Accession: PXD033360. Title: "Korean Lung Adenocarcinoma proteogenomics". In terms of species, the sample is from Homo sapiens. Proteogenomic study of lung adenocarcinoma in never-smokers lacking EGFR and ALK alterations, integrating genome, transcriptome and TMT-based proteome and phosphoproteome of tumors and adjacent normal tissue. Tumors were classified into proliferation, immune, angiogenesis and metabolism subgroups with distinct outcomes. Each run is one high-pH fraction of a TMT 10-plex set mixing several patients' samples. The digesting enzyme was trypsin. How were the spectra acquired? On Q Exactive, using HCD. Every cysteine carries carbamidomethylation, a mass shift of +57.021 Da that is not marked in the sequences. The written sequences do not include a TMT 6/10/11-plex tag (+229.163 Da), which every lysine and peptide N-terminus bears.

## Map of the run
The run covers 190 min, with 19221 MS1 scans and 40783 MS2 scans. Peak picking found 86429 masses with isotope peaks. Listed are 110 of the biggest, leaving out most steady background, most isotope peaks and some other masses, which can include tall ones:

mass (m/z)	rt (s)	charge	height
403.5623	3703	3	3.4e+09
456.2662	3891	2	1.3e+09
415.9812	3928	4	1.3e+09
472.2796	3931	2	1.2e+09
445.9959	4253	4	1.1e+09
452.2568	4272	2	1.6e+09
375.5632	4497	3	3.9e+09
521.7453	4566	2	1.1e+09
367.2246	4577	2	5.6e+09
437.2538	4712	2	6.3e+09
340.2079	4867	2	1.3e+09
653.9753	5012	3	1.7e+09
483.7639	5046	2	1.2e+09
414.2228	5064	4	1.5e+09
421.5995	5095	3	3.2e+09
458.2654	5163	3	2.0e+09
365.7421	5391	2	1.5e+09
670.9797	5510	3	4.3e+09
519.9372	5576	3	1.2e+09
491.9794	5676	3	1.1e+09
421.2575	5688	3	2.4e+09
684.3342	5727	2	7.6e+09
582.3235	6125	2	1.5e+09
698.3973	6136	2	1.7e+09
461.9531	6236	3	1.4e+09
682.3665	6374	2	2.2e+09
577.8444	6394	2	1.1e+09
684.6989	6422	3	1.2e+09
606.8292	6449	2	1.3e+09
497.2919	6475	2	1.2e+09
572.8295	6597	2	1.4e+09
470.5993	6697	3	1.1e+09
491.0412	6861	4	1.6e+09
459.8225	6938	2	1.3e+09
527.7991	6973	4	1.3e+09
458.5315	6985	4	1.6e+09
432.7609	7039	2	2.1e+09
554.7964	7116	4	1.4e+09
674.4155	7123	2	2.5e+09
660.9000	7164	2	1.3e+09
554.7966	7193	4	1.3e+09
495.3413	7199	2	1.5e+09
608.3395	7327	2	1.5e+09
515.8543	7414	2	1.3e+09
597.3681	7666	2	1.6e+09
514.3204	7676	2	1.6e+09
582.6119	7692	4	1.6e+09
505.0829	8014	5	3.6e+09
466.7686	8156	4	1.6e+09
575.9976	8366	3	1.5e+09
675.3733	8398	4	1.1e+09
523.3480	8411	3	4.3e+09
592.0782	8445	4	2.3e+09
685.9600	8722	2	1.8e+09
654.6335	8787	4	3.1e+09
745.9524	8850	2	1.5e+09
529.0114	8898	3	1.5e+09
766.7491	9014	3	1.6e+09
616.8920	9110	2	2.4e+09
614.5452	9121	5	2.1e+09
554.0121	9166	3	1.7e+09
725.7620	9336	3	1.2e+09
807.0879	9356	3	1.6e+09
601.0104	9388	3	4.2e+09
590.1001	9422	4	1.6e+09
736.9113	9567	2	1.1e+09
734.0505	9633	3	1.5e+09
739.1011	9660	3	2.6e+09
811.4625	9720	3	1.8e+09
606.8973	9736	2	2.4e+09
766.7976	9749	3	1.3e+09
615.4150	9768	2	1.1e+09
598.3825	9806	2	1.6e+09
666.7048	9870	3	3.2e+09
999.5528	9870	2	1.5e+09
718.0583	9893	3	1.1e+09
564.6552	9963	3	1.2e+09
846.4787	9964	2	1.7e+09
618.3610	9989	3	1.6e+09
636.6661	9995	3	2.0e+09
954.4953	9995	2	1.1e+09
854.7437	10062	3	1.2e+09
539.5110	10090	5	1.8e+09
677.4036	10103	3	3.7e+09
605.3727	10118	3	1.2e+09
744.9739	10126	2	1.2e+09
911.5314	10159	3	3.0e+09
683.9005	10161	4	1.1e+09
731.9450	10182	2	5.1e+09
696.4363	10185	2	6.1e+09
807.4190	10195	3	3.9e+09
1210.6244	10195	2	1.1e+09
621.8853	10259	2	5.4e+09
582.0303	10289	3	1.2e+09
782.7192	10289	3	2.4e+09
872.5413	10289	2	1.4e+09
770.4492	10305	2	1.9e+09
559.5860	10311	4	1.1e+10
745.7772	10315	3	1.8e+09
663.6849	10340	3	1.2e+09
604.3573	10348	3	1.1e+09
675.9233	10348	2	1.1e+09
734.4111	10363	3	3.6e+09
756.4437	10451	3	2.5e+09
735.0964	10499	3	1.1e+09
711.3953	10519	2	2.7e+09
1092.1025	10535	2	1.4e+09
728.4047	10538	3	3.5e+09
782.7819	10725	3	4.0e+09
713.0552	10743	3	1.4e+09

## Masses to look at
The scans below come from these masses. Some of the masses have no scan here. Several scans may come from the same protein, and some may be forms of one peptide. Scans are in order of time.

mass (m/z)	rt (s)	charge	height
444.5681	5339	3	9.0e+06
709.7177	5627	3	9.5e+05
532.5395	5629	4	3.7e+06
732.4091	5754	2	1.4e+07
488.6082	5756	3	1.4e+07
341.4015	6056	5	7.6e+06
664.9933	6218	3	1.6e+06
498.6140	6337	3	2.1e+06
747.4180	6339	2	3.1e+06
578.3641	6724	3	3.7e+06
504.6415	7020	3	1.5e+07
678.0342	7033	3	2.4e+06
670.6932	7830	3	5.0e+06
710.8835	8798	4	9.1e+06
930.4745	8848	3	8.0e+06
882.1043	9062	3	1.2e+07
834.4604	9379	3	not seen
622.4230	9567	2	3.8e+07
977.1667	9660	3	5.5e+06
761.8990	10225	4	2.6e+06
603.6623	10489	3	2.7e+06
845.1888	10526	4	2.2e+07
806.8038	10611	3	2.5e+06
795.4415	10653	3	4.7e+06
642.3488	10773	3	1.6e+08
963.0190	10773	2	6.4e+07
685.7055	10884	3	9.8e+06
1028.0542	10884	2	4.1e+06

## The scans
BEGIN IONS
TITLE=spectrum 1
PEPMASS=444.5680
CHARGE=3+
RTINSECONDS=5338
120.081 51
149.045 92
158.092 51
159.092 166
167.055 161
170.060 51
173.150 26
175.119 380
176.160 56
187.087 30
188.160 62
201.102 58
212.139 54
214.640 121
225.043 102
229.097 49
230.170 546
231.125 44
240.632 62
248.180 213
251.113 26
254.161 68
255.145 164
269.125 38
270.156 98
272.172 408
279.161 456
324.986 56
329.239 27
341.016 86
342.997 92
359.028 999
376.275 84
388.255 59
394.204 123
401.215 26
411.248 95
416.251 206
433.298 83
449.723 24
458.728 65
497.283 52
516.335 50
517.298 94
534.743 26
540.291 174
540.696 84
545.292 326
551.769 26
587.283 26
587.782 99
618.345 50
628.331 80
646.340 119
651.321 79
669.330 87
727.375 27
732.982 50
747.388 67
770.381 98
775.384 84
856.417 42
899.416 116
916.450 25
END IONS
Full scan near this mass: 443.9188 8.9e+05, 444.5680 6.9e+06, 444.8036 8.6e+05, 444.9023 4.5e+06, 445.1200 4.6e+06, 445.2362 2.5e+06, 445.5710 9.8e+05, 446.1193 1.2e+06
Ions assigned: 175.119 y1+ +R; 272.172 y2+ +P; 214.640 y3++ +R; 279.161 y4++ +E; 394.204 y6++ +TE; 916.450 y7+ +E; 458.728 y7++; 416.251 b1+ +W; 545.292 b2+ +E; 646.340 b3+ +T; 775.384 b4+ +E; 158.092 y1-NH3+; 254.161 y2-H2O+; 255.145 y2-NH3+; 411.248 y3-NH3+; 540.291 y4-NH3+; 270.156 y4-H2O++; 669.330 y5-NH3+; 770.381 y6-NH3+; 899.416 y7-NH3+; 449.723 y7-H2O++; 628.331 b3-H2O+; 388.255 a1+; 517.298 a2+; 618.345 a3+; 747.388 a4+; 159.092 W immonium; 230.170 tag ion
Suggested sequence: WETEERPR
Estimated confidence: firm
Alternative assignments: -

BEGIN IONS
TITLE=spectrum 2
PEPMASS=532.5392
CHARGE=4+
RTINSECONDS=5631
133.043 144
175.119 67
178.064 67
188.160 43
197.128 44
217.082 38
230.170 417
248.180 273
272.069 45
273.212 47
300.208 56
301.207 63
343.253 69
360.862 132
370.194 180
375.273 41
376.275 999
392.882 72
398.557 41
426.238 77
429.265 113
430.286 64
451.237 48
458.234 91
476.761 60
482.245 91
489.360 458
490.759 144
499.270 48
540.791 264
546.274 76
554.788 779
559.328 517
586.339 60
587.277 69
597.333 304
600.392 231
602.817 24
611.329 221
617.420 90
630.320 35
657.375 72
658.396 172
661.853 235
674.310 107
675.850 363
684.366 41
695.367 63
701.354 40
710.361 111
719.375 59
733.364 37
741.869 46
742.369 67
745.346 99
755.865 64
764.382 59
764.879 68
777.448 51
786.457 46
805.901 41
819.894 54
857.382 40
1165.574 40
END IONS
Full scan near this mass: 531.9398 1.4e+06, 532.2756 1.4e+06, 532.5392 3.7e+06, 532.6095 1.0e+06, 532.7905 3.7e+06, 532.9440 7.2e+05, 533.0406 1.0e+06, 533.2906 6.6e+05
Ions assigned: 376.275 y1+ +K; 489.360 y2+ +L; 617.420 y3+ +Q; 777.448 y4+ +C; 301.207 b1+ +A; 429.265 b2+ +Q; 695.367 b4+ +HE; 426.238 b5++ +R; 490.759 b6++ +E; 554.788 b7++ +Q; 370.194 b7+++; 611.329 b8++ +L; 675.850 b9++ +E; 755.865 b10++ +C; 819.894 b11++ +Q; 600.392 y3-NH3+; 482.245 b6-NH3++; 546.274 b7-NH3++; 602.817 b8-NH3++; 273.212 a1+; 133.043 C(cam) immonium; 230.170 tag ion
Suggested sequence: AQHEREQLECQLK
Estimated confidence: firm
Alternative assignments: -

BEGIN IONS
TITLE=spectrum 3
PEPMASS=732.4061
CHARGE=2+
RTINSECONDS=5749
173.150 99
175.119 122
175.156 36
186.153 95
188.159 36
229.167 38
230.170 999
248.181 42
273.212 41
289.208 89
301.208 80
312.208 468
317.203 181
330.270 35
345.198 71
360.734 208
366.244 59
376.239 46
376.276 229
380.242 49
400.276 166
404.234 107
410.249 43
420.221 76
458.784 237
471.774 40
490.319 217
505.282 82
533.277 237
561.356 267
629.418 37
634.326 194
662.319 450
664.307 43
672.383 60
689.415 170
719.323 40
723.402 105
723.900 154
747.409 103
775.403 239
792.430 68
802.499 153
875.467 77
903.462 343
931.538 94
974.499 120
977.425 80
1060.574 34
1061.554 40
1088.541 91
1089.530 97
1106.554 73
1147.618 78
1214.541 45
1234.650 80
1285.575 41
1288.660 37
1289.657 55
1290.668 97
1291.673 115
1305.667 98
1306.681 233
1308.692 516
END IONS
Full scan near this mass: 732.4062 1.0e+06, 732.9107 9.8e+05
Ions assigned: 376.276 y1+ +K; 490.319 y2+ +N; 561.356 y3+ +A; 689.415 y4+ +Q; 802.499 y5+ +L; 931.538 y6+ +E; 1060.574 y7+ +E; 1147.618 y8+ +S; 317.203 b1+ +S; 404.234 b2+ +S; 533.277 b3+ +E; 662.319 b4+ +E; 775.403 b5+ +L; 903.462 b6+ +Q; 974.499 b7+ +A; 1088.541 b8+ +N; 672.383 y4-NH3+; 289.208 a1+; 376.239 a2+; 505.282 a3+; 634.326 a4+; 747.409 a5+; 875.467 a6+; 723.402 prec-H2O++; 723.900 prec-NH3++; 230.170 tag ion
Suggested sequence: SSEELQANK
Estimated confidence: firm
Alternative assignments: -

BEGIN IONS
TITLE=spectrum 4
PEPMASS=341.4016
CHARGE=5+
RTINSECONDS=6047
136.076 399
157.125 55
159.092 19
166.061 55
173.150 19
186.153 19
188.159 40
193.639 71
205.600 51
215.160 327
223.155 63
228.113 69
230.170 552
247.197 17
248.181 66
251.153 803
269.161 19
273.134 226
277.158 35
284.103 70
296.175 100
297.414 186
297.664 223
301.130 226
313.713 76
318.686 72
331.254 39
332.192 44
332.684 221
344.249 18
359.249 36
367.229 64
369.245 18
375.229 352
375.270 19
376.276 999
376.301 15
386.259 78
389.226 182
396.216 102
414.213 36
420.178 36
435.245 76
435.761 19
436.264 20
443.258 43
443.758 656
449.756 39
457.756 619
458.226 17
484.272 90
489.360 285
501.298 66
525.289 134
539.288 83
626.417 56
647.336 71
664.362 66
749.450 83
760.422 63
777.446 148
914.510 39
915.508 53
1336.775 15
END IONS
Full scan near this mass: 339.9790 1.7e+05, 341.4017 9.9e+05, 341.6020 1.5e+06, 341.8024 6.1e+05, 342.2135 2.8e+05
Ions assigned: 376.276 y1+ +K; 489.360 y2+ +I; 626.417 y3+ +H; 313.713 y3++; 193.639 b1++ +R; 501.298 b2+ +D; 251.153 b2++; 664.362 b3+ +Y; 332.684 b3++; 777.446 b4+ +L; 389.226 b4++; 914.510 b5+ +H; 457.756 b5++; 539.288 b6++ +Y; 359.249 y1-NH3+; 484.272 b2-NH3+; 647.336 b3-NH3+; 760.422 b4-NH3+; 749.450 a4+; 273.134 internal-HY-CO; 301.130 internal-HY; 414.213 internal-YLH; 136.076 Y immonium; 230.170 tag ion
Suggested sequence: RDYLHYHIK
Estimated confidence: firm
Alternative assignments: -

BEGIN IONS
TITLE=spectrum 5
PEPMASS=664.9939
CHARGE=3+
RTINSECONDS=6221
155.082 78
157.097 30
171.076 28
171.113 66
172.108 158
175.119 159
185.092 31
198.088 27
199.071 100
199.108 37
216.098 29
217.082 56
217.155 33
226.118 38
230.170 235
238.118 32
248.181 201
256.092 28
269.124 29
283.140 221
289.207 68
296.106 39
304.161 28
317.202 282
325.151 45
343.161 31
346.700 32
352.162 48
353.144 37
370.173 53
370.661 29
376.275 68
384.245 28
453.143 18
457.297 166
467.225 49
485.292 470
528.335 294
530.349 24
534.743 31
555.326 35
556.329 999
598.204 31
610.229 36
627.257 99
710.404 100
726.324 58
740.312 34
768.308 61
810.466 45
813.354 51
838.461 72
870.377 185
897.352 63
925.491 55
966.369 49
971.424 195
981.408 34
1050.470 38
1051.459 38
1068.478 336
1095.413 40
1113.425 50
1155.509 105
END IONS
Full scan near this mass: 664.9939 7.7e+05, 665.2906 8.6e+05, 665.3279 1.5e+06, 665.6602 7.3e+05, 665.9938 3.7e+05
Ions assigned: 175.119 y1+ +R; 304.161 y2+ +E; 467.225 y3+ +Y; 627.257 y4+ +C; 726.324 y5+ +V; 813.354 y6+ +S; 870.377 y7+ +G; 971.424 y8+ +T; 1068.478 y9+ +P; 534.743 y9++; 1155.509 y10+ +S; 317.202 b1+ +S; 485.292 b3+ +PA; 556.329 b4+ +A; 710.404 b6+ +PG; 838.461 b7+ +Q; 925.491 b8+ +S; 610.229 y4-NH3+; 1050.470 y9-H2O+; 1051.459 y9-NH3+; 289.207 a1+; 457.297 a3+; 528.335 a4+; 810.466 a7+; 155.082 internal-PG; 157.097 internal-SP-CO; 171.113 internal-PT-CO; 185.092 internal-SP; 198.088 internal-QS-H2O; 199.108 internal-PT; 216.098 internal-QS; 226.118 internal-APG; 283.140 internal-PGQ; 343.161 internal-SPTG; 370.173 internal-PGQS; 453.143 internal-CYE; 230.170 tag ion
Suggested sequence: SPAAPGQSPTGSVCYER
Estimated confidence: firm
Alternative assignments: -

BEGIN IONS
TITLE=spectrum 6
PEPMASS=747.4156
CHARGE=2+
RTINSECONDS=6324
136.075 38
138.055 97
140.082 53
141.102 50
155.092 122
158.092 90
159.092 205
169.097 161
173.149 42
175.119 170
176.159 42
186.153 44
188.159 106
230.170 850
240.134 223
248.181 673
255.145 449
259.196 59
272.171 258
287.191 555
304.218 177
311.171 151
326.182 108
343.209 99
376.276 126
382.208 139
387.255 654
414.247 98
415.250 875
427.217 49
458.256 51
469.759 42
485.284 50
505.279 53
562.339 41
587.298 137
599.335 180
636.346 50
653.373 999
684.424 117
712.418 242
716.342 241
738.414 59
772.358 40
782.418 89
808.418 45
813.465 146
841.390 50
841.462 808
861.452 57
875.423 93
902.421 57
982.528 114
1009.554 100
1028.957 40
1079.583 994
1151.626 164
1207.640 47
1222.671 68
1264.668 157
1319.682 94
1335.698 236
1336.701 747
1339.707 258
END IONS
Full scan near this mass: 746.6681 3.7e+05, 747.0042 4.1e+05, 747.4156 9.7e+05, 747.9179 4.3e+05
Ions assigned: 175.119 y1+ +R; 272.171 y2+ +P; 343.209 y3+ +A; 414.247 y4+ +A; 485.284 y5+ +A; 653.373 y7+ +PA; 782.418 y8+ +E; 982.528 y10+ +SL; 1079.583 y11+ +P; 1207.640 y12+ +Q; 287.191 b1+ +G; 415.250 b2+ +Q; 599.335 b4+ +PS; 712.418 b5+ +L; 841.462 b6+ +E; 1009.554 b8+ +PA; 1151.626 b10+ +AA; 1222.671 b11+ +A; 158.092 y1-NH3+; 255.145 y2-NH3+; 326.182 y3-NH3+; 636.346 y7-NH3+; 259.196 a1+; 387.255 a2+; 684.424 a5+; 813.465 a6+; 738.414 prec-H2O++; 141.102 internal-PA-CO; 169.097 internal-PA; 240.134 internal-PAA; 311.171 internal-PAAA; 382.208 internal-PAAAA; 427.217 internal-PSLE; 230.170 tag ion
Suggested sequence: GQPSLEPAAAAPR
Estimated confidence: firm
Alternative assignments: -

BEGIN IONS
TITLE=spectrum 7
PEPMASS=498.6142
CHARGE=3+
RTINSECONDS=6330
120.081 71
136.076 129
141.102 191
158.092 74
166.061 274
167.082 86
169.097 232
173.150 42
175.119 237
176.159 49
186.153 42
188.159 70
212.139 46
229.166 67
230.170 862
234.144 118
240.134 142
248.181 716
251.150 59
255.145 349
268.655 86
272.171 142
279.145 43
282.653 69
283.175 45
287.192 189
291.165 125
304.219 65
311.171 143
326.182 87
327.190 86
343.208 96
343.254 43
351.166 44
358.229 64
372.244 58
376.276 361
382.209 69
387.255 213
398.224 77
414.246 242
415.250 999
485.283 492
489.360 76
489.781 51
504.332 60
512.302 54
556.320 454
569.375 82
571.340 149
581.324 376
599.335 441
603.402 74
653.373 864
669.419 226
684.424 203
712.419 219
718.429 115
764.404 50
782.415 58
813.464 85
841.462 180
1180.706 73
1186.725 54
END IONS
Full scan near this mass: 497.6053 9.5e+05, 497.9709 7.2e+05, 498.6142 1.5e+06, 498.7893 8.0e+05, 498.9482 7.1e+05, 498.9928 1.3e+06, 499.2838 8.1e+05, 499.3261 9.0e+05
The same neutral mass as scan 6, in a different charge state and at about the same time. Recurring here: scan 6's b6+, y1+, y2+, y3+, y4+, y5+, y7+ and y8+.
Ions assigned: 175.119 y1+ +R; 272.171 y2+ +P; 343.208 y3+ +A; 414.246 y4+ +A; 485.283 y5+ +A; 556.320 y6+ +A; 653.373 y7+ +P; 327.190 y7++; 782.415 y8+ +E; 287.192 b1+ +G; 415.250 b2+ +Q; 512.302 b3+ +P; 599.335 b4+ +S; 712.419 b5+ +L; 841.462 b6+ +E; 158.092 y1-NH3+; 255.145 y2-NH3+; 326.182 y3-NH3+; 764.404 y8-H2O+; 398.224 b2-NH3+; 581.324 b4-H2O+; 387.255 a2+; 571.340 a4+; 684.424 a5+; 813.464 a6+; 141.102 internal-PA-CO; 169.097 internal-PA; 240.134 internal-PAA; 311.171 internal-PAAA; 382.209 internal-PAAAA; 230.170 tag ion
Suggested sequence: GQPSLEPAAAAPR
Estimated confidence: firm
Alternative assignments: -

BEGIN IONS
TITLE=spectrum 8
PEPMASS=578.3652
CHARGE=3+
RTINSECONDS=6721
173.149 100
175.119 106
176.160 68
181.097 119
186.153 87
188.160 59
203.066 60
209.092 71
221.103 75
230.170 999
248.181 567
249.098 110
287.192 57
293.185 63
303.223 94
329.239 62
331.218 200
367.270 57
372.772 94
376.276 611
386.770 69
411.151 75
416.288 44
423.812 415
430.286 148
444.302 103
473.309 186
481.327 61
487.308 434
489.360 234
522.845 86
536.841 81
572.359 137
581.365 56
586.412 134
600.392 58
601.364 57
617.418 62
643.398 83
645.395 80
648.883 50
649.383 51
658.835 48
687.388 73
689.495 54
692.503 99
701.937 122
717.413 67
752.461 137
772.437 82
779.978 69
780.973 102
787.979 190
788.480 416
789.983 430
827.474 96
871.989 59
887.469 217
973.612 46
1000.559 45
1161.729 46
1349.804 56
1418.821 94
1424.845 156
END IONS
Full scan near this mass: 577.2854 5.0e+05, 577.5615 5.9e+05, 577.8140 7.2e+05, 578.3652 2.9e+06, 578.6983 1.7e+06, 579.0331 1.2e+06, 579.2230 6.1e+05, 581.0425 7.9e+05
Ions assigned: 376.276 y1+ +K; 367.270 y2++ +K; 423.812 y3++ +I; 481.327 y4++ +D; 1161.729 y6+ +AE; 581.365 y6++; 645.395 y7++ +Q; 701.937 y8++ +I; 331.218 b1+ +T; 444.302 b2+ +I; 572.359 b3+ +Q; 643.398 b4+ +A; 772.437 b5+ +E; 887.469 b6+ +D; 1000.559 b7+ +I; 536.841 y5-H2O++; 303.223 a1+; 230.170 tag ion
Suggested sequence: TIQAEDIKK
Estimated confidence: firm
Alternative assignments: -

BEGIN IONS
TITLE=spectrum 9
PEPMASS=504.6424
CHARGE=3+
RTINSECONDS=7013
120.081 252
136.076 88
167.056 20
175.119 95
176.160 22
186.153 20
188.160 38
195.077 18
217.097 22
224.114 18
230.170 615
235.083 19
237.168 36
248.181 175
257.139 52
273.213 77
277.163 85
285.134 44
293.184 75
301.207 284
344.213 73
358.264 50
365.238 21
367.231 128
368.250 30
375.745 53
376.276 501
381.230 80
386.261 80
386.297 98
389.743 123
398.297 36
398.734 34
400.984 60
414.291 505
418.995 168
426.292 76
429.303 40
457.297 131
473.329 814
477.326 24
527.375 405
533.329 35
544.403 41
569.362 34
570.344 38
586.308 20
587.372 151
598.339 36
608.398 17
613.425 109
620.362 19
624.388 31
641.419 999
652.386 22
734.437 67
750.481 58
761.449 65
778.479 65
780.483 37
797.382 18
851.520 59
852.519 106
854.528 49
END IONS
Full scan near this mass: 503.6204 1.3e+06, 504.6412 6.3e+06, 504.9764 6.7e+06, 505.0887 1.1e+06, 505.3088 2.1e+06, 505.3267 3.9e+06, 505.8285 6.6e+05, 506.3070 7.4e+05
Ions assigned: 376.276 y1+ +K; 473.329 y2+ +P; 237.168 y2++; 587.372 y3+ +N; 734.437 y4+ +F; 301.207 b1+ +A; 414.291 b2+ +I; 527.375 b3+ +I; 641.419 b4+ +N; 778.479 b5+ +H; 389.743 b5++; 358.264 y1-H2O+; 569.362 y3-H2O+; 570.344 y3-NH3+; 624.388 b4-NH3+; 761.449 b5-NH3+; 381.230 b5-NH3++; 273.213 a1+; 386.297 a2+; 613.425 a4+; 750.481 a5+; 257.139 internal-HF-CO; 285.134 internal-HF; 120.081 F immonium; 230.170 tag ion
Suggested sequence: AIINHFNPK
Estimated confidence: firm
Alternative assignments: -

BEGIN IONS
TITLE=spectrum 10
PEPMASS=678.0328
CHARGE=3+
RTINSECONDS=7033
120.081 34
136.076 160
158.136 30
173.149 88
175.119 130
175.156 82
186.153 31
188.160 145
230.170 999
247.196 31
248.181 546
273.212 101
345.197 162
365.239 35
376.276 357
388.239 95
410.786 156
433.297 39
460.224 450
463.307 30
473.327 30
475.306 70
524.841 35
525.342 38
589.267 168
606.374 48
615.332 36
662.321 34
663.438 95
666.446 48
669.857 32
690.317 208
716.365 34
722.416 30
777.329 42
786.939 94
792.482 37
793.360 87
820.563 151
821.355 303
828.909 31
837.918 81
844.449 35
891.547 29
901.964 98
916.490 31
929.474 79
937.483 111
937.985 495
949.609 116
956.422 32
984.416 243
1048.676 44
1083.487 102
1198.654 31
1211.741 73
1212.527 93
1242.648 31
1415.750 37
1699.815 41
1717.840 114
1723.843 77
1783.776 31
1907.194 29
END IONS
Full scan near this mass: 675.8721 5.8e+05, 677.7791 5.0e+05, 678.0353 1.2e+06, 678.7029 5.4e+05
Ions assigned: 376.276 y1+ +K; 820.563 y3+ +SK; 410.786 y3++; 949.609 y4+ +E; 475.306 y4++; 1048.676 y5+ +V; 524.841 y5++; 1211.741 y6+ +Y; 606.374 y6++; 722.416 y8++ +TM; 786.939 y9++ +E; 844.449 y10++ +D; 345.197 b1+ +D; 460.224 b2+ +D; 589.267 b3+ +E; 690.317 b4+ +T; 821.355 b5+ +M; 984.416 b6+ +Y; 1083.487 b7+ +V; 1212.527 b8+ +E; 828.909 b10++ +SK; 662.321 a4+; 793.360 a5+; 956.422 a6+; 136.076 Y immonium; 230.170 tag ion; 525.342 y5++ M+1
Suggested sequence: DDETMYVESKK
Estimated confidence: firm
Alternative assignments: -

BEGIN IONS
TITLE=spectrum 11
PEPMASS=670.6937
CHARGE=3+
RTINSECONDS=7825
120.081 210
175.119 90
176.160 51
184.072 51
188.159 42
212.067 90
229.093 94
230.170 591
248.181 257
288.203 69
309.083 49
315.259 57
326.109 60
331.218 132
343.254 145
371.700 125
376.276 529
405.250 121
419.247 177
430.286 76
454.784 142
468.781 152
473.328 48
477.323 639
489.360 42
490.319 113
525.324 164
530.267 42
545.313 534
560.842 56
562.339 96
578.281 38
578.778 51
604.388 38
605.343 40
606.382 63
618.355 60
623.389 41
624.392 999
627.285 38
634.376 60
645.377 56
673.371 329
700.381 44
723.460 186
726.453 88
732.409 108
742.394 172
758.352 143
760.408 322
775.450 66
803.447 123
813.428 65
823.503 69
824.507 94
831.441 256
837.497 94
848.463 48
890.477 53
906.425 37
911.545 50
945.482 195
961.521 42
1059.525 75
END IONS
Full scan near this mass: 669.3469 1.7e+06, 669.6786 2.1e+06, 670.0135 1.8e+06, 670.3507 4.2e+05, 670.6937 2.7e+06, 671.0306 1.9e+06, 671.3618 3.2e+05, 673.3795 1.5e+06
Ions assigned: 376.276 y1+ +K; 477.323 y2+ +T; 624.392 y3+ +F; 723.460 y4+ +V; 837.497 y5+ +N; 343.254 b1+ +L; 430.286 b2+ +S; 545.313 b3+ +D; 673.371 b4+ +Q; 760.408 b5+ +S; 831.441 b6+ +A; 945.482 b7+ +N; 1059.525 b8+ +N; 606.382 y3-H2O+; 742.394 b5-H2O+; 813.428 b6-H2O+; 315.259 a1+; 645.377 a4+; 732.409 a5+; 803.447 a6+; 229.093 internal-NN; 120.081 F immonium; 230.170 tag ion
Suggested sequence: LSDQSANNNNVFTK
Estimated confidence: firm
Alternative assignments: -

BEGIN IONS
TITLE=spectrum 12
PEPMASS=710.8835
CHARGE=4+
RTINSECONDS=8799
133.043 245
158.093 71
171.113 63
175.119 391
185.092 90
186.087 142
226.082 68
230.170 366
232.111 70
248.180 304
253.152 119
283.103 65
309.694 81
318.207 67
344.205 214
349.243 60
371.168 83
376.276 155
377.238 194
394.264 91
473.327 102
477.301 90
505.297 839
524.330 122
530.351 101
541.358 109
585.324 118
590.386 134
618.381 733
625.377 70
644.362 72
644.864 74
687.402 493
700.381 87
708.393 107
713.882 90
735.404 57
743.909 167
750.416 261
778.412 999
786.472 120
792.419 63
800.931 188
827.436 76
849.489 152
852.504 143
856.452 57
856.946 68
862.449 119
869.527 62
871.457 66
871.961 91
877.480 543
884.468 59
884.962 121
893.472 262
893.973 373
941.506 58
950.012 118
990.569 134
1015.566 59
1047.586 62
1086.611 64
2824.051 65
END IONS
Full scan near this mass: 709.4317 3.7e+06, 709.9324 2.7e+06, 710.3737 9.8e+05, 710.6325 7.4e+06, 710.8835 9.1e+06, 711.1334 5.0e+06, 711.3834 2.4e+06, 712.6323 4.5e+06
Ions assigned: 175.119 y1+ +R; 541.358 y4+ +PLR; 869.527 y7+ +NIT; 377.238 b1+ +F; 505.297 b2+ +Q; 618.381 b3+ +L; 778.412 b4+ +C; 877.480 b5+ +V; 990.569 b6+ +L; 1047.586 b7+ +G; 158.093 y1-NH3+; 524.330 y4-NH3+; 625.377 y5-NH3+; 852.504 y7-NH3+; 1015.566 y8-NH3+; 1086.611 y9-NH3+; 349.243 a1+; 477.301 a2+; 590.386 a3+; 750.416 a4+; 849.489 a5+; 171.113 internal-LG; 186.087 internal-GQ; 371.168 internal-GQNA; 133.043 C(cam) immonium; 230.170 tag ion
Suggested sequence: FQLCVLGQNAQTM(ox)AYNITPLRR selected as M+1
Estimated confidence: good
Alternative assignments: -

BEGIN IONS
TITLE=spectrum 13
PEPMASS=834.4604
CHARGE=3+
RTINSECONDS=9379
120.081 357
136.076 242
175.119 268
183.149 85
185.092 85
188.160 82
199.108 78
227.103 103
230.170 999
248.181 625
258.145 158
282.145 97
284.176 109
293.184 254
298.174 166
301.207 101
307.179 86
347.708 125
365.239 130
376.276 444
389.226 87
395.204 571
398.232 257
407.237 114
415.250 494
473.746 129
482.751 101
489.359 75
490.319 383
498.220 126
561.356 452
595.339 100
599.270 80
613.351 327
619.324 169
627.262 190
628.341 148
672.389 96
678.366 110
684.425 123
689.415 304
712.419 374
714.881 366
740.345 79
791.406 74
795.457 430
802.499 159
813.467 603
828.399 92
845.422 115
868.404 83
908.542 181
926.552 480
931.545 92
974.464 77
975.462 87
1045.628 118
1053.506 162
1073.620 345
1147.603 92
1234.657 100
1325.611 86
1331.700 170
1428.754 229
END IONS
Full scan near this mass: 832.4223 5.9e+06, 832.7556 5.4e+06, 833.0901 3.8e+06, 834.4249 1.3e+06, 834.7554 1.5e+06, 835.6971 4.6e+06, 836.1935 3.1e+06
Against scan 3, this peptide measures about 1037.56 Da heavier. The peaks in common include that scan's y1+, y2+, y3+, y4+, y5+ and y6+.
Ions assigned: 376.276 y1+ +K; 490.319 y2+ +N; 561.356 y3+ +A; 689.415 y4+ +Q; 802.499 y5+ +L; 931.545 y6+ +E; 1234.657 y9+ +SSE; 1331.700 y10+ +P; 1428.754 y11+ +P; 714.881 y11++; 301.207 b1+ +A; 415.250 b2+ +N; 613.351 b4+ +PT; 712.419 b5+ +V; 813.467 b6+ +T; 926.552 b7+ +L; 1073.620 b8+ +F; 672.389 y4-NH3+; 595.339 b4-H2O+; 795.457 b6-H2O+; 908.542 b7-H2O+; 684.425 a5+; 1045.628 a8+; 185.092 internal-PS; 199.108 internal-PT; 282.145 internal-PPS; 298.174 internal-PTV; 498.220 internal-PPSSE; 627.262 internal-PPSSEE; 120.081 F immonium; 230.170 tag ion
Suggested sequence: ANPTVTLFPPSSEELQANK
Estimated confidence: firm
Alternative assignments: -

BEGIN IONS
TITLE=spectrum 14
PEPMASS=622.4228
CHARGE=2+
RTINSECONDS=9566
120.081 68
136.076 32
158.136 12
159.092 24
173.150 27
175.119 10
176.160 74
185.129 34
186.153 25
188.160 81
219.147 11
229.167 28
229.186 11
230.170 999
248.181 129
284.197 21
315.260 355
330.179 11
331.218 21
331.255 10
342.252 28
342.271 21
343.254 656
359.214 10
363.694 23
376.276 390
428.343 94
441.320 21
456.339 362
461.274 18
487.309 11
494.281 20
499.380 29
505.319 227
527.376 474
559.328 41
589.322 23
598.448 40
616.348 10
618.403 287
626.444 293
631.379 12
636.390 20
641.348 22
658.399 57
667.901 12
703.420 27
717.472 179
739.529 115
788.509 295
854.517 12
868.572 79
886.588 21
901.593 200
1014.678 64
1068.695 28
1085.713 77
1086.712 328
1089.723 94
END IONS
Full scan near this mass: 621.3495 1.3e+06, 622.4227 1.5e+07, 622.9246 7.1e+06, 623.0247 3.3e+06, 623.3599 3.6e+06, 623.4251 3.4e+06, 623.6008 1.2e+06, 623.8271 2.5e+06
Ions assigned: 376.276 y1+ +K; 505.319 y2+ +E; 618.403 y3+ +L; 717.472 y4+ +V; 788.509 y5+ +A; 901.593 y6+ +I; 343.254 b1+ +L; 456.339 b2+ +I; 527.376 b3+ +A; 626.444 b4+ +V; 739.529 b5+ +L; 868.572 b6+ +E; 487.309 y2-H2O+; 315.260 a1+; 428.343 a2+; 499.380 a3+; 598.448 a4+; 185.129 internal-IA; 284.197 internal-IAV; 230.170 tag ion
Suggested sequence: LIAVLEK
Estimated confidence: good
Alternative assignments: LLAVLEK [speculative]
Apparently also in the isolation window: EVTVPVFYPTEK, 3+, precursor 623.03. Ions: 559.328 b3+; 658.399 b4+; 703.420 y4+; 854.517 b6+

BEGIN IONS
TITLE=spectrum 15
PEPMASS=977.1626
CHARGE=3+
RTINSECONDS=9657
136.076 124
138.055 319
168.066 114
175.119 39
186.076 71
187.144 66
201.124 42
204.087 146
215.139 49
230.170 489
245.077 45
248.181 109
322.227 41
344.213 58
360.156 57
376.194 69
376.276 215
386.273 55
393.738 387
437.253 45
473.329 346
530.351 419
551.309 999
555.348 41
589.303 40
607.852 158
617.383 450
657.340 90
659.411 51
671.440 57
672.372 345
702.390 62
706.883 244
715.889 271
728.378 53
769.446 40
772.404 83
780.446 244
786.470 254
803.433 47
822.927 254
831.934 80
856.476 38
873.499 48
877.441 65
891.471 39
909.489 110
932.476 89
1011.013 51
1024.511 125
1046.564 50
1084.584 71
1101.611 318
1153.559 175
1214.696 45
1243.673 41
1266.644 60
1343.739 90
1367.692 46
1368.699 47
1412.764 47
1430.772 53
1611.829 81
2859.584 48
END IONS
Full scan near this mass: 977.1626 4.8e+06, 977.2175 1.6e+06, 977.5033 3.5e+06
Ions assigned: 376.276 y1+ +K; 473.329 y2+ +P; 530.351 y3+ +G; 617.383 y4+ +S; 780.446 y5+ +Y; 909.489 y6+ +E; 1024.511 y7+ +D; 1153.559 y8+ +E; 1266.644 y9+ +I; 1367.692 y10+ +T; 386.273 b1+ +R; 671.440 b4+ +SVV; 786.470 b5+ +D; 393.738 b5++; 873.499 b6+ +S; 437.253 b6++; 1101.611 b8+ +LD; 551.309 b8++; 1214.696 b9+ +I; 607.852 b9++; 1343.739 b10+ +E; 672.372 b10++; 1430.772 b11+ +S; 715.889 b11++; 831.934 b13++ +MT; 891.471 y6-H2O+; 555.348 b3-NH3+; 769.446 b5-NH3+; 856.476 b6-NH3+; 1084.584 b8-NH3+; 1412.764 b11-H2O+; 706.883 b11-H2O++; 772.404 b12-H2O++; 822.927 b13-H2O++; 187.144 internal-TI-CO; 201.124 internal-SL; 215.139 internal-TI; 245.077 internal-ED; 136.076 Y immonium; 230.170 tag ion; 1368.699 y10+ M+1
Suggested sequence: RSVVDSLDIESMTIEDEYSGPK selected as M+1
Estimated confidence: good
Alternative assignments: -

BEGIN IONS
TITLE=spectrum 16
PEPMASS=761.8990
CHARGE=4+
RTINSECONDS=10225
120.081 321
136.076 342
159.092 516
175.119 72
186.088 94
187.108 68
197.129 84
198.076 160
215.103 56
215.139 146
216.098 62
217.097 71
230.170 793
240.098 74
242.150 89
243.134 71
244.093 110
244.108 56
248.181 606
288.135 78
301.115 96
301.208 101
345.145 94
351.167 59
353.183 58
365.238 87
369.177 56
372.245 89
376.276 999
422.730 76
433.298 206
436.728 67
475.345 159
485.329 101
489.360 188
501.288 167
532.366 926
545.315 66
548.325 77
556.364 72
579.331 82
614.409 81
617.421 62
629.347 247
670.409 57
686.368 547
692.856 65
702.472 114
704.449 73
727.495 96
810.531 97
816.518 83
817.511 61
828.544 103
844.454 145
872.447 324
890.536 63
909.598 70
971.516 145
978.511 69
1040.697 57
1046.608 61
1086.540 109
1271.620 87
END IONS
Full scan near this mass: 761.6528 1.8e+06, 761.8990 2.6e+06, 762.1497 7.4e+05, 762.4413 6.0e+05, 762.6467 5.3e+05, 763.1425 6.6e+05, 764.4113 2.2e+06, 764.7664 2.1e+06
Ions assigned: 376.276 y1+ +K; 475.345 y2+ +V; 532.366 y3+ +G; 702.472 y5+ +GI; 816.518 y6+ +N; 301.208 b1+ +A; 372.245 b2+ +A; 501.288 b3+ +E; 629.347 b4+ +Q; 686.368 b5+ +G; 872.447 b6+ +W; 971.516 b7+ +V; 1086.540 b8+ +D; 1271.620 b10+ +GQ; 844.454 a6+; 186.088 internal-QG; 187.108 internal-VD-CO; 215.103 internal-VD; 242.150 internal-QL; 244.108 internal-GW; 301.115 internal-DGQ; 136.076 Y immonium; 159.092 W immonium; 230.170 tag ion
Suggested sequence: AAEQGWVDGQLQLGSMYYNGIGVK selected as M+2
Estimated confidence: fair
Alternative assignments: AAEQGWVDGQLQLGSMYYN(deam)GIGVK selected as M+1 [speculative]

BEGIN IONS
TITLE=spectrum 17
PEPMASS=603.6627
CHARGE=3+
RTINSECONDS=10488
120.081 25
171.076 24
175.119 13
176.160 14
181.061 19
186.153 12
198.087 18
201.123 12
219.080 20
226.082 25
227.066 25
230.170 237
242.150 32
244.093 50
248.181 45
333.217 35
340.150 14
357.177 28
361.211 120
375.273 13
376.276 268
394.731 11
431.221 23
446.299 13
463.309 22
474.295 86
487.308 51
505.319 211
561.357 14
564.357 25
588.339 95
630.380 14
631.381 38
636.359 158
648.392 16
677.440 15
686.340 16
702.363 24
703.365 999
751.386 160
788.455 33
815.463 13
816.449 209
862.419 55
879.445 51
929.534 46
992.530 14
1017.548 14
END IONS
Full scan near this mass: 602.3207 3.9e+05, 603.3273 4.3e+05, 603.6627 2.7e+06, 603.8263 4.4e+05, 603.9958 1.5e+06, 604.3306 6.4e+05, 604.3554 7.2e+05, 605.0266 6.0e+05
Ions assigned: 376.276 y1+ +K; 505.319 y2+ +E; 636.359 y3+ +M; 751.386 y4+ +D; 879.445 y5+ +Q; 992.530 y6+ +L; 361.211 b1+ +M; 474.295 b2+ +L; 588.339 b3+ +N; 703.365 b4+ +D; 816.449 b5+ +I; 929.534 b6+ +L; 487.308 y2-H2O+; 862.419 y5-NH3+; 431.221 y5-H2O++; 686.340 b4-NH3+; 333.217 a1+; 446.299 a2+; 788.455 a5+; 242.150 internal-LQ; 244.093 internal-QD; 357.177 internal-LQD; 230.170 tag ion
Suggested sequence: MLNDILQDMEK selected as M+1
Estimated confidence: firm
Alternative assignments: -

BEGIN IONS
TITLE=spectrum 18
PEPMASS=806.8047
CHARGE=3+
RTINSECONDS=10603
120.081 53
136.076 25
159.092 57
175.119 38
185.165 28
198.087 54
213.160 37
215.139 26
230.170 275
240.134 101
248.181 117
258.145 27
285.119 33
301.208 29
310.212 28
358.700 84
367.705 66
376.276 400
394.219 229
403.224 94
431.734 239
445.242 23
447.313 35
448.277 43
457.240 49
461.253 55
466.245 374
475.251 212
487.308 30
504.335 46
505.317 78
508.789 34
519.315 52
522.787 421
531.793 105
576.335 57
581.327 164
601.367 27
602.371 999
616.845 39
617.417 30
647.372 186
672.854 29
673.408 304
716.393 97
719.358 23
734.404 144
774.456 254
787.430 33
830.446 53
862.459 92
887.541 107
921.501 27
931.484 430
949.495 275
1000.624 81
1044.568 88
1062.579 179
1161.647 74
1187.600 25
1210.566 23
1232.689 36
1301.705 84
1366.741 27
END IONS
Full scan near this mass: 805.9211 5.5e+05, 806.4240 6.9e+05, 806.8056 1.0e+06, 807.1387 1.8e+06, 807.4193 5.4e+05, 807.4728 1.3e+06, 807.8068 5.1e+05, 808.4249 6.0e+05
Ions assigned: 376.276 y1+ +K; 505.317 y2+ +E; 602.371 y3+ +P; 673.408 y4+ +A; 774.456 y5+ +T; 887.541 y6+ +L; 1000.624 y7+ +L; 301.208 b1+ +A; 448.277 b2+ +F; 519.315 b3+ +A; 576.335 b4+ +G; 647.372 b5+ +A; 734.404 b6+ +S; 862.459 b8+ +AG; 949.495 b9+ +S; 1062.579 b10+ +L; 1161.647 b11+ +V; 1232.689 b12+ +A; 487.308 y2-H2O+; 716.393 b6-H2O+; 787.430 b7-H2O+; 931.484 b9-H2O+; 1044.568 b10-H2O+; 1301.705 b13-H2O+; 921.501 a9+; 185.165 internal-LV-CO; 213.160 internal-LV; 215.139 internal-LT; 240.134 internal-GSL-H2O; 258.145 internal-GSL; 120.081 F immonium; 230.170 tag ion
Suggested sequence: AFAGASAGSLVASVLLTAPEK
Estimated confidence: firm
Alternative assignments: -

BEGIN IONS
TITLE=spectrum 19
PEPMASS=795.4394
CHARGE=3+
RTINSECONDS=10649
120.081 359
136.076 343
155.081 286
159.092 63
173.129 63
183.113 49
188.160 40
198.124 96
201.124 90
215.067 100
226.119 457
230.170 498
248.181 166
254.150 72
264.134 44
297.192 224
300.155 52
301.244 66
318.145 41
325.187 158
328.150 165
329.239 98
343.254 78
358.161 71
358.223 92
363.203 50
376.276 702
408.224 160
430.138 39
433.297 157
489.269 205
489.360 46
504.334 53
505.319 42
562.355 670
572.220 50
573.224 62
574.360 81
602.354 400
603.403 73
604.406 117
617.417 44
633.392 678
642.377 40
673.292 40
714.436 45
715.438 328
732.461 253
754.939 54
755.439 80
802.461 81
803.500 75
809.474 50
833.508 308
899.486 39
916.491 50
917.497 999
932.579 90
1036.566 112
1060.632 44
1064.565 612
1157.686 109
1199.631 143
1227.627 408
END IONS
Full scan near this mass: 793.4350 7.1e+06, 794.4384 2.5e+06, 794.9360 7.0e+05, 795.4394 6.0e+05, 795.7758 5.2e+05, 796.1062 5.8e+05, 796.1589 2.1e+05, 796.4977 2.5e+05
Ions assigned: 376.276 y1+ +K; 562.355 y2+ +W; 633.392 y3+ +A; 732.461 y4+ +V; 833.508 y5+ +T; 932.579 y6+ +V; 1060.632 y8+ +GA; 1157.686 y9+ +P; 329.239 b1+ +V; 489.269 b2+ +C; 602.354 b3+ +L; 715.438 b4+ +I; 917.497 b6+ +SD; 1064.565 b7+ +F; 1227.627 b8+ +Y; 358.223 y4-NH3++; 899.486 b6-H2O+; 301.244 a1+; 574.360 a3+; 1036.566 a7+; 1199.631 a8+; 155.081 internal-PG; 173.129 internal-IS-CO; 183.113 internal-IS-H2O; 201.124 internal-IS; 226.119 internal-PGA; 318.145 internal-YPG; 325.187 internal-PGAV; 120.081 F immonium; 136.076 Y immonium; 159.092 W immonium; 230.170 tag ion
Suggested sequence: VCLISDFYPGAVTVAWK
Estimated confidence: firm
Alternative assignments: -

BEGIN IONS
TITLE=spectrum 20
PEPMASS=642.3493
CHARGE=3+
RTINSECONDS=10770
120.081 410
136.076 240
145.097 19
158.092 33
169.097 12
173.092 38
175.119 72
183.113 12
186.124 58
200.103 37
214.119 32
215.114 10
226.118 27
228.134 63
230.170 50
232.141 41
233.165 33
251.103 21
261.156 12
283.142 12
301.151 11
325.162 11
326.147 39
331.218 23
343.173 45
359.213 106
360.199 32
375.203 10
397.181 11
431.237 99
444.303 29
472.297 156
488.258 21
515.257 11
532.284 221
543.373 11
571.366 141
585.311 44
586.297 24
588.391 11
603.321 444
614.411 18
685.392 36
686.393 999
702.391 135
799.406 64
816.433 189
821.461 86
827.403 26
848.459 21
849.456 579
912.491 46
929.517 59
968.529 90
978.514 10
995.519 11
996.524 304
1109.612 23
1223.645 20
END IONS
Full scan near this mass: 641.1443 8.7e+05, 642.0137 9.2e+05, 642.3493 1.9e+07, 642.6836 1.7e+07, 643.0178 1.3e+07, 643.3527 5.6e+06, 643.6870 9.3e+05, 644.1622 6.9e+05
Ions assigned: 175.119 y1+ +R; 232.141 y2+ +G; 360.199 y3+ +Q; 431.237 y4+ +A; 532.284 y5+ +T; 603.321 y6+ +A; 702.391 y7+ +V; 816.433 y8+ +N; 929.517 y9+ +L; 359.213 b1+ +E; 472.297 b2+ +L; 571.366 b3+ +V; 686.393 b4+ +D; 849.456 b5+ +Y; 996.524 b6+ +F; 1109.612 b7+ +L; 1223.645 b8+ +N; 158.092 y1-NH3+; 215.114 y2-NH3+; 343.173 y3-NH3+; 515.257 y5-NH3+; 585.311 y6-H2O+; 586.297 y6-NH3+; 799.406 y8-NH3+; 912.491 y9-NH3+; 978.514 b6-H2O+; 331.218 a1+; 444.303 a2+; 543.373 a3+; 821.461 a5+; 968.529 a6+; 145.097 internal-AT-CO; 173.092 internal-AT; 186.124 internal-NV-CO; 200.103 internal-AQ; 214.119 internal-NV; 228.134 internal-LN; 283.142 internal-TAQ-H2O; 301.151 internal-TAQ; 375.203 internal-FLN; 120.081 F immonium; 136.076 Y immonium; 230.170 tag ion
Suggested sequence: ELVDYFLNVATAQGR
Estimated confidence: firm
Alternative assignments: -

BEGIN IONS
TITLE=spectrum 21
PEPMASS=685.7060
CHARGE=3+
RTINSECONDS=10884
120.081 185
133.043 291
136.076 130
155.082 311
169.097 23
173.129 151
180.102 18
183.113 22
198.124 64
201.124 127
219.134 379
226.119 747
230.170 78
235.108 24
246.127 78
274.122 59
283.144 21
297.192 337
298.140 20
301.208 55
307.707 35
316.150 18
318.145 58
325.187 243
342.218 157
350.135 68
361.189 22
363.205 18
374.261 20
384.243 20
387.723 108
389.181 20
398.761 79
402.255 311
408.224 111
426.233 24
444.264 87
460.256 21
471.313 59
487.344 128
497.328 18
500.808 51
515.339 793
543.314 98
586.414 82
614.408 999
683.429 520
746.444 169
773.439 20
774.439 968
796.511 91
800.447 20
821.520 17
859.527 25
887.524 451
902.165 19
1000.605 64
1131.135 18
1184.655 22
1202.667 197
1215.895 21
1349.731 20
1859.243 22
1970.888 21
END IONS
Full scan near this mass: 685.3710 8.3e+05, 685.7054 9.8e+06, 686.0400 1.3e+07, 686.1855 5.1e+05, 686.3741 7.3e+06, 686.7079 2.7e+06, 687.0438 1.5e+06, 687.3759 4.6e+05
Ions assigned: 219.134 y2+ +TV; 543.314 y6+; 301.208 b1+ +A; 402.255 b2+ +T; 515.339 b3+ +L; 614.408 b4+ +V; 774.439 b5+ +C; 887.524 b6+ +L; 1000.605 b7+ +I; 1202.667 b9+ +SD; 1349.731 b10+ +F; 201.124 y2-H2O+; 384.243 b2-H2O+; 497.328 b3-H2O+; 1184.655 b9-H2O+; 374.261 a2+; 487.344 a3+; 586.414 a4+; 746.444 a5+; 859.527 a6+; 155.082 internal-PG; 226.119 internal-PGA; 246.127 internal-CL-CO; 274.122 internal-CL; 298.140 internal-ISD-H2O; 316.150 internal-ISD; 318.145 internal-YPG; 325.187 internal-PGAV; 350.135 internal-SDF; 389.181 internal-YPGA; 426.233 internal-PGAVT; 120.081 F immonium; 133.043 C(cam) immonium; 136.076 Y immonium; 230.170 tag ion
Suggested sequence: ATLVCLISDFYPGAVTV
Estimated confidence: firm
Alternative assignments: -

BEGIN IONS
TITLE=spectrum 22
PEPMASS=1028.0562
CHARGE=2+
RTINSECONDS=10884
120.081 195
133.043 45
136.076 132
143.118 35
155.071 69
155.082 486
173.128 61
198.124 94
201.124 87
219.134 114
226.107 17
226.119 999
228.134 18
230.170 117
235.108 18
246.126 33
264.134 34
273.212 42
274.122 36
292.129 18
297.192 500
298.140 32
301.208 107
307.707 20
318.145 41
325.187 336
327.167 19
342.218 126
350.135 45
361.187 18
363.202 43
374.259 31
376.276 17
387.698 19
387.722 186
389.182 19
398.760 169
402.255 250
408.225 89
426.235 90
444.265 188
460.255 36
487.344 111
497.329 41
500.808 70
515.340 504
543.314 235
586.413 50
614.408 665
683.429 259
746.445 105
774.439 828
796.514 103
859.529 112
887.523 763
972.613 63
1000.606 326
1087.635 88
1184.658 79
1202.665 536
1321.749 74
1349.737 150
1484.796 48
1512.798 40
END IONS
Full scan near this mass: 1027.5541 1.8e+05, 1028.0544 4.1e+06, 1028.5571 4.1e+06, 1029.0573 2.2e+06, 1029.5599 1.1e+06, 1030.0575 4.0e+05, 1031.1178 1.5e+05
The same neutral mass as scan 21, at another charge and at about the same time. Shared peaks include that scan's b4+, b5+, b6+, b7+, b9+, b10+, y2+ and y6+.
Ions assigned: 219.134 y2+ +TV; 543.314 y6+; 301.208 b1+ +A; 402.255 b2+ +T; 515.340 b3+ +L; 614.408 b4+ +V; 774.439 b5+ +C; 887.523 b6+ +L; 1000.606 b7+ +I; 1087.635 b8+ +S; 1202.665 b9+ +D; 1349.737 b10+ +F; 1512.798 b11+ +Y; 201.124 y2-H2O+; 497.329 b3-H2O+; 1184.658 b9-H2O+; 273.212 a1+; 374.259 a2+; 487.344 a3+; 586.413 a4+; 746.445 a5+; 859.529 a6+; 972.613 a7+; 1484.796 a11+; 155.082 internal-PG; 226.119 internal-PGA; 228.134 internal-GAV; 246.126 internal-CL-CO; 274.122 internal-CL; 318.145 internal-YPG; 325.187 internal-PGAV; 350.135 internal-SDF; 389.182 internal-YPGA; 426.235 internal-PGAVT; 120.081 F immonium; 133.043 C(cam) immonium; 136.076 Y immonium; 230.170 tag ion
Suggested sequence: ATLVCLISDFYPGAVTV
Estimated confidence: firm
Alternative assignments: -

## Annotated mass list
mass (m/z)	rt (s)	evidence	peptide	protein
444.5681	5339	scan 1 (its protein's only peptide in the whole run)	WETEERPR	PRDX4 (rests on one peptide)
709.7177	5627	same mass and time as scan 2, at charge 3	AQHEREQLECQLK	TAX1BP1
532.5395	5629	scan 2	AQHEREQLECQLK	TAX1BP1
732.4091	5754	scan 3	SSEELQANK	Immunoglobulin lambda-1 light chain (P0DOX8) (or a close relative)
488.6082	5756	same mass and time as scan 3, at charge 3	SSEELQANK	Immunoglobulin lambda-1 light chain (P0DOX8) (or a close relative)
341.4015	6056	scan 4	RDYLHYHIK	ARPC2
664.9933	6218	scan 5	SPAAPGQSPTGSVCYER	CSDE1
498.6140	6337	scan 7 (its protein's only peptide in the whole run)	GQPSLEPAAAAPR	TOR4A (rests on one peptide)
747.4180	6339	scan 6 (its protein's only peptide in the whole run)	GQPSLEPAAAAPR	TOR4A (rests on one peptide)
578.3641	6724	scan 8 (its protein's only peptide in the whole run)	TIQAEDIKK	NAALADL2 (rests on one peptide)
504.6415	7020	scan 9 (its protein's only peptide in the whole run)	AIINHFNPK	ARMH3 (rests on one peptide)
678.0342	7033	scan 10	DDETMYVESKK	ARPC2
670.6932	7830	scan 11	LSDQSANNNNVFTK	TAX1BP1
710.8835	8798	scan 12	FQLCVLGQNAQTM(ox)AYNITPLRR selected as M+1	CSDE1
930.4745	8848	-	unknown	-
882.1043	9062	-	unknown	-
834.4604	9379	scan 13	ANPTVTLFPPSSEELQANK	Immunoglobulin lambda-1 light chain (P0DOX8) (or a close relative)
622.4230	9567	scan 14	LIAVLEK	TAX1BP1 (or a close relative)
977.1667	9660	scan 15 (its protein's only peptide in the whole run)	RSVVDSLDIESMTIEDEYSGPK selected as M+1	PPP5C (rests on one peptide)
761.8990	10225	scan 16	AAEQGWVDGQLQLGSMYYNGIGVK selected as M+2 (uncertain)	SEL1L
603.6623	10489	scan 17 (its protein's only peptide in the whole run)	MLNDILQDMEK selected as M+1	NAALADL2 (rests on one peptide)
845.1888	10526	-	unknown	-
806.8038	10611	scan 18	AFAGASAGSLVASVLLTAPEK	PNPLA4
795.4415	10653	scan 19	VCLISDFYPGAVTVAWK	Immunoglobulin lambda-1 light chain (P0DOX8) (or a close relative)
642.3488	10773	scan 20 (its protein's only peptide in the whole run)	ELVDYFLNVATAQGR	MAN2B1 (rests on one peptide)
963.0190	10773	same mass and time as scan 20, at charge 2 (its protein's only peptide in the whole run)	ELVDYFLNVATAQGR	MAN2B1 (rests on one peptide)
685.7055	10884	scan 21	ATLVCLISDFYPGAVTV	Immunoglobulin lambda-1 light chain (P0DOX8) (or a close relative)
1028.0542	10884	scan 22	ATLVCLISDFYPGAVTV	Immunoglobulin lambda-1 light chain (P0DOX8) (or a close relative)

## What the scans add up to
- Scans 2, 11 and 14: 3 peptides of Tax1-binding protein 1 (TAX1BP1, Q86VP1). These scans cover residues 167-173, 262-274 and 466-479 of its 789 residues. 1 of the peptides could also come from a close relative.
- Scans 3, 13, 19, 21 and 22: 4 peptides of Immunoglobulin lambda-1 light chain (P0DOX8). These scans cover residues 115-153 of its 216 residues. Each could also come from a close relative.
- Scans 4 and 10: 2 peptides of Actin-related protein 2/3 complex subunit 2 (ARPC2, O15144). These scans cover residues 148-158 and 248-256 of its 300 residues.
- Scans 5 and 12: 2 peptides of Cold shock domain-containing protein E1 (CSDE1, O75534). These scans cover residues 116-132 and 654-675 of its 798 residues.
- Scans 8 and 17: 2 peptides of Inactive N-acetylated-alpha-linked acidic dipeptidase-like protein 2 (NAALADL2, Q58DX5). These scans cover residues 171-179 and 707-717 of its 795 residues.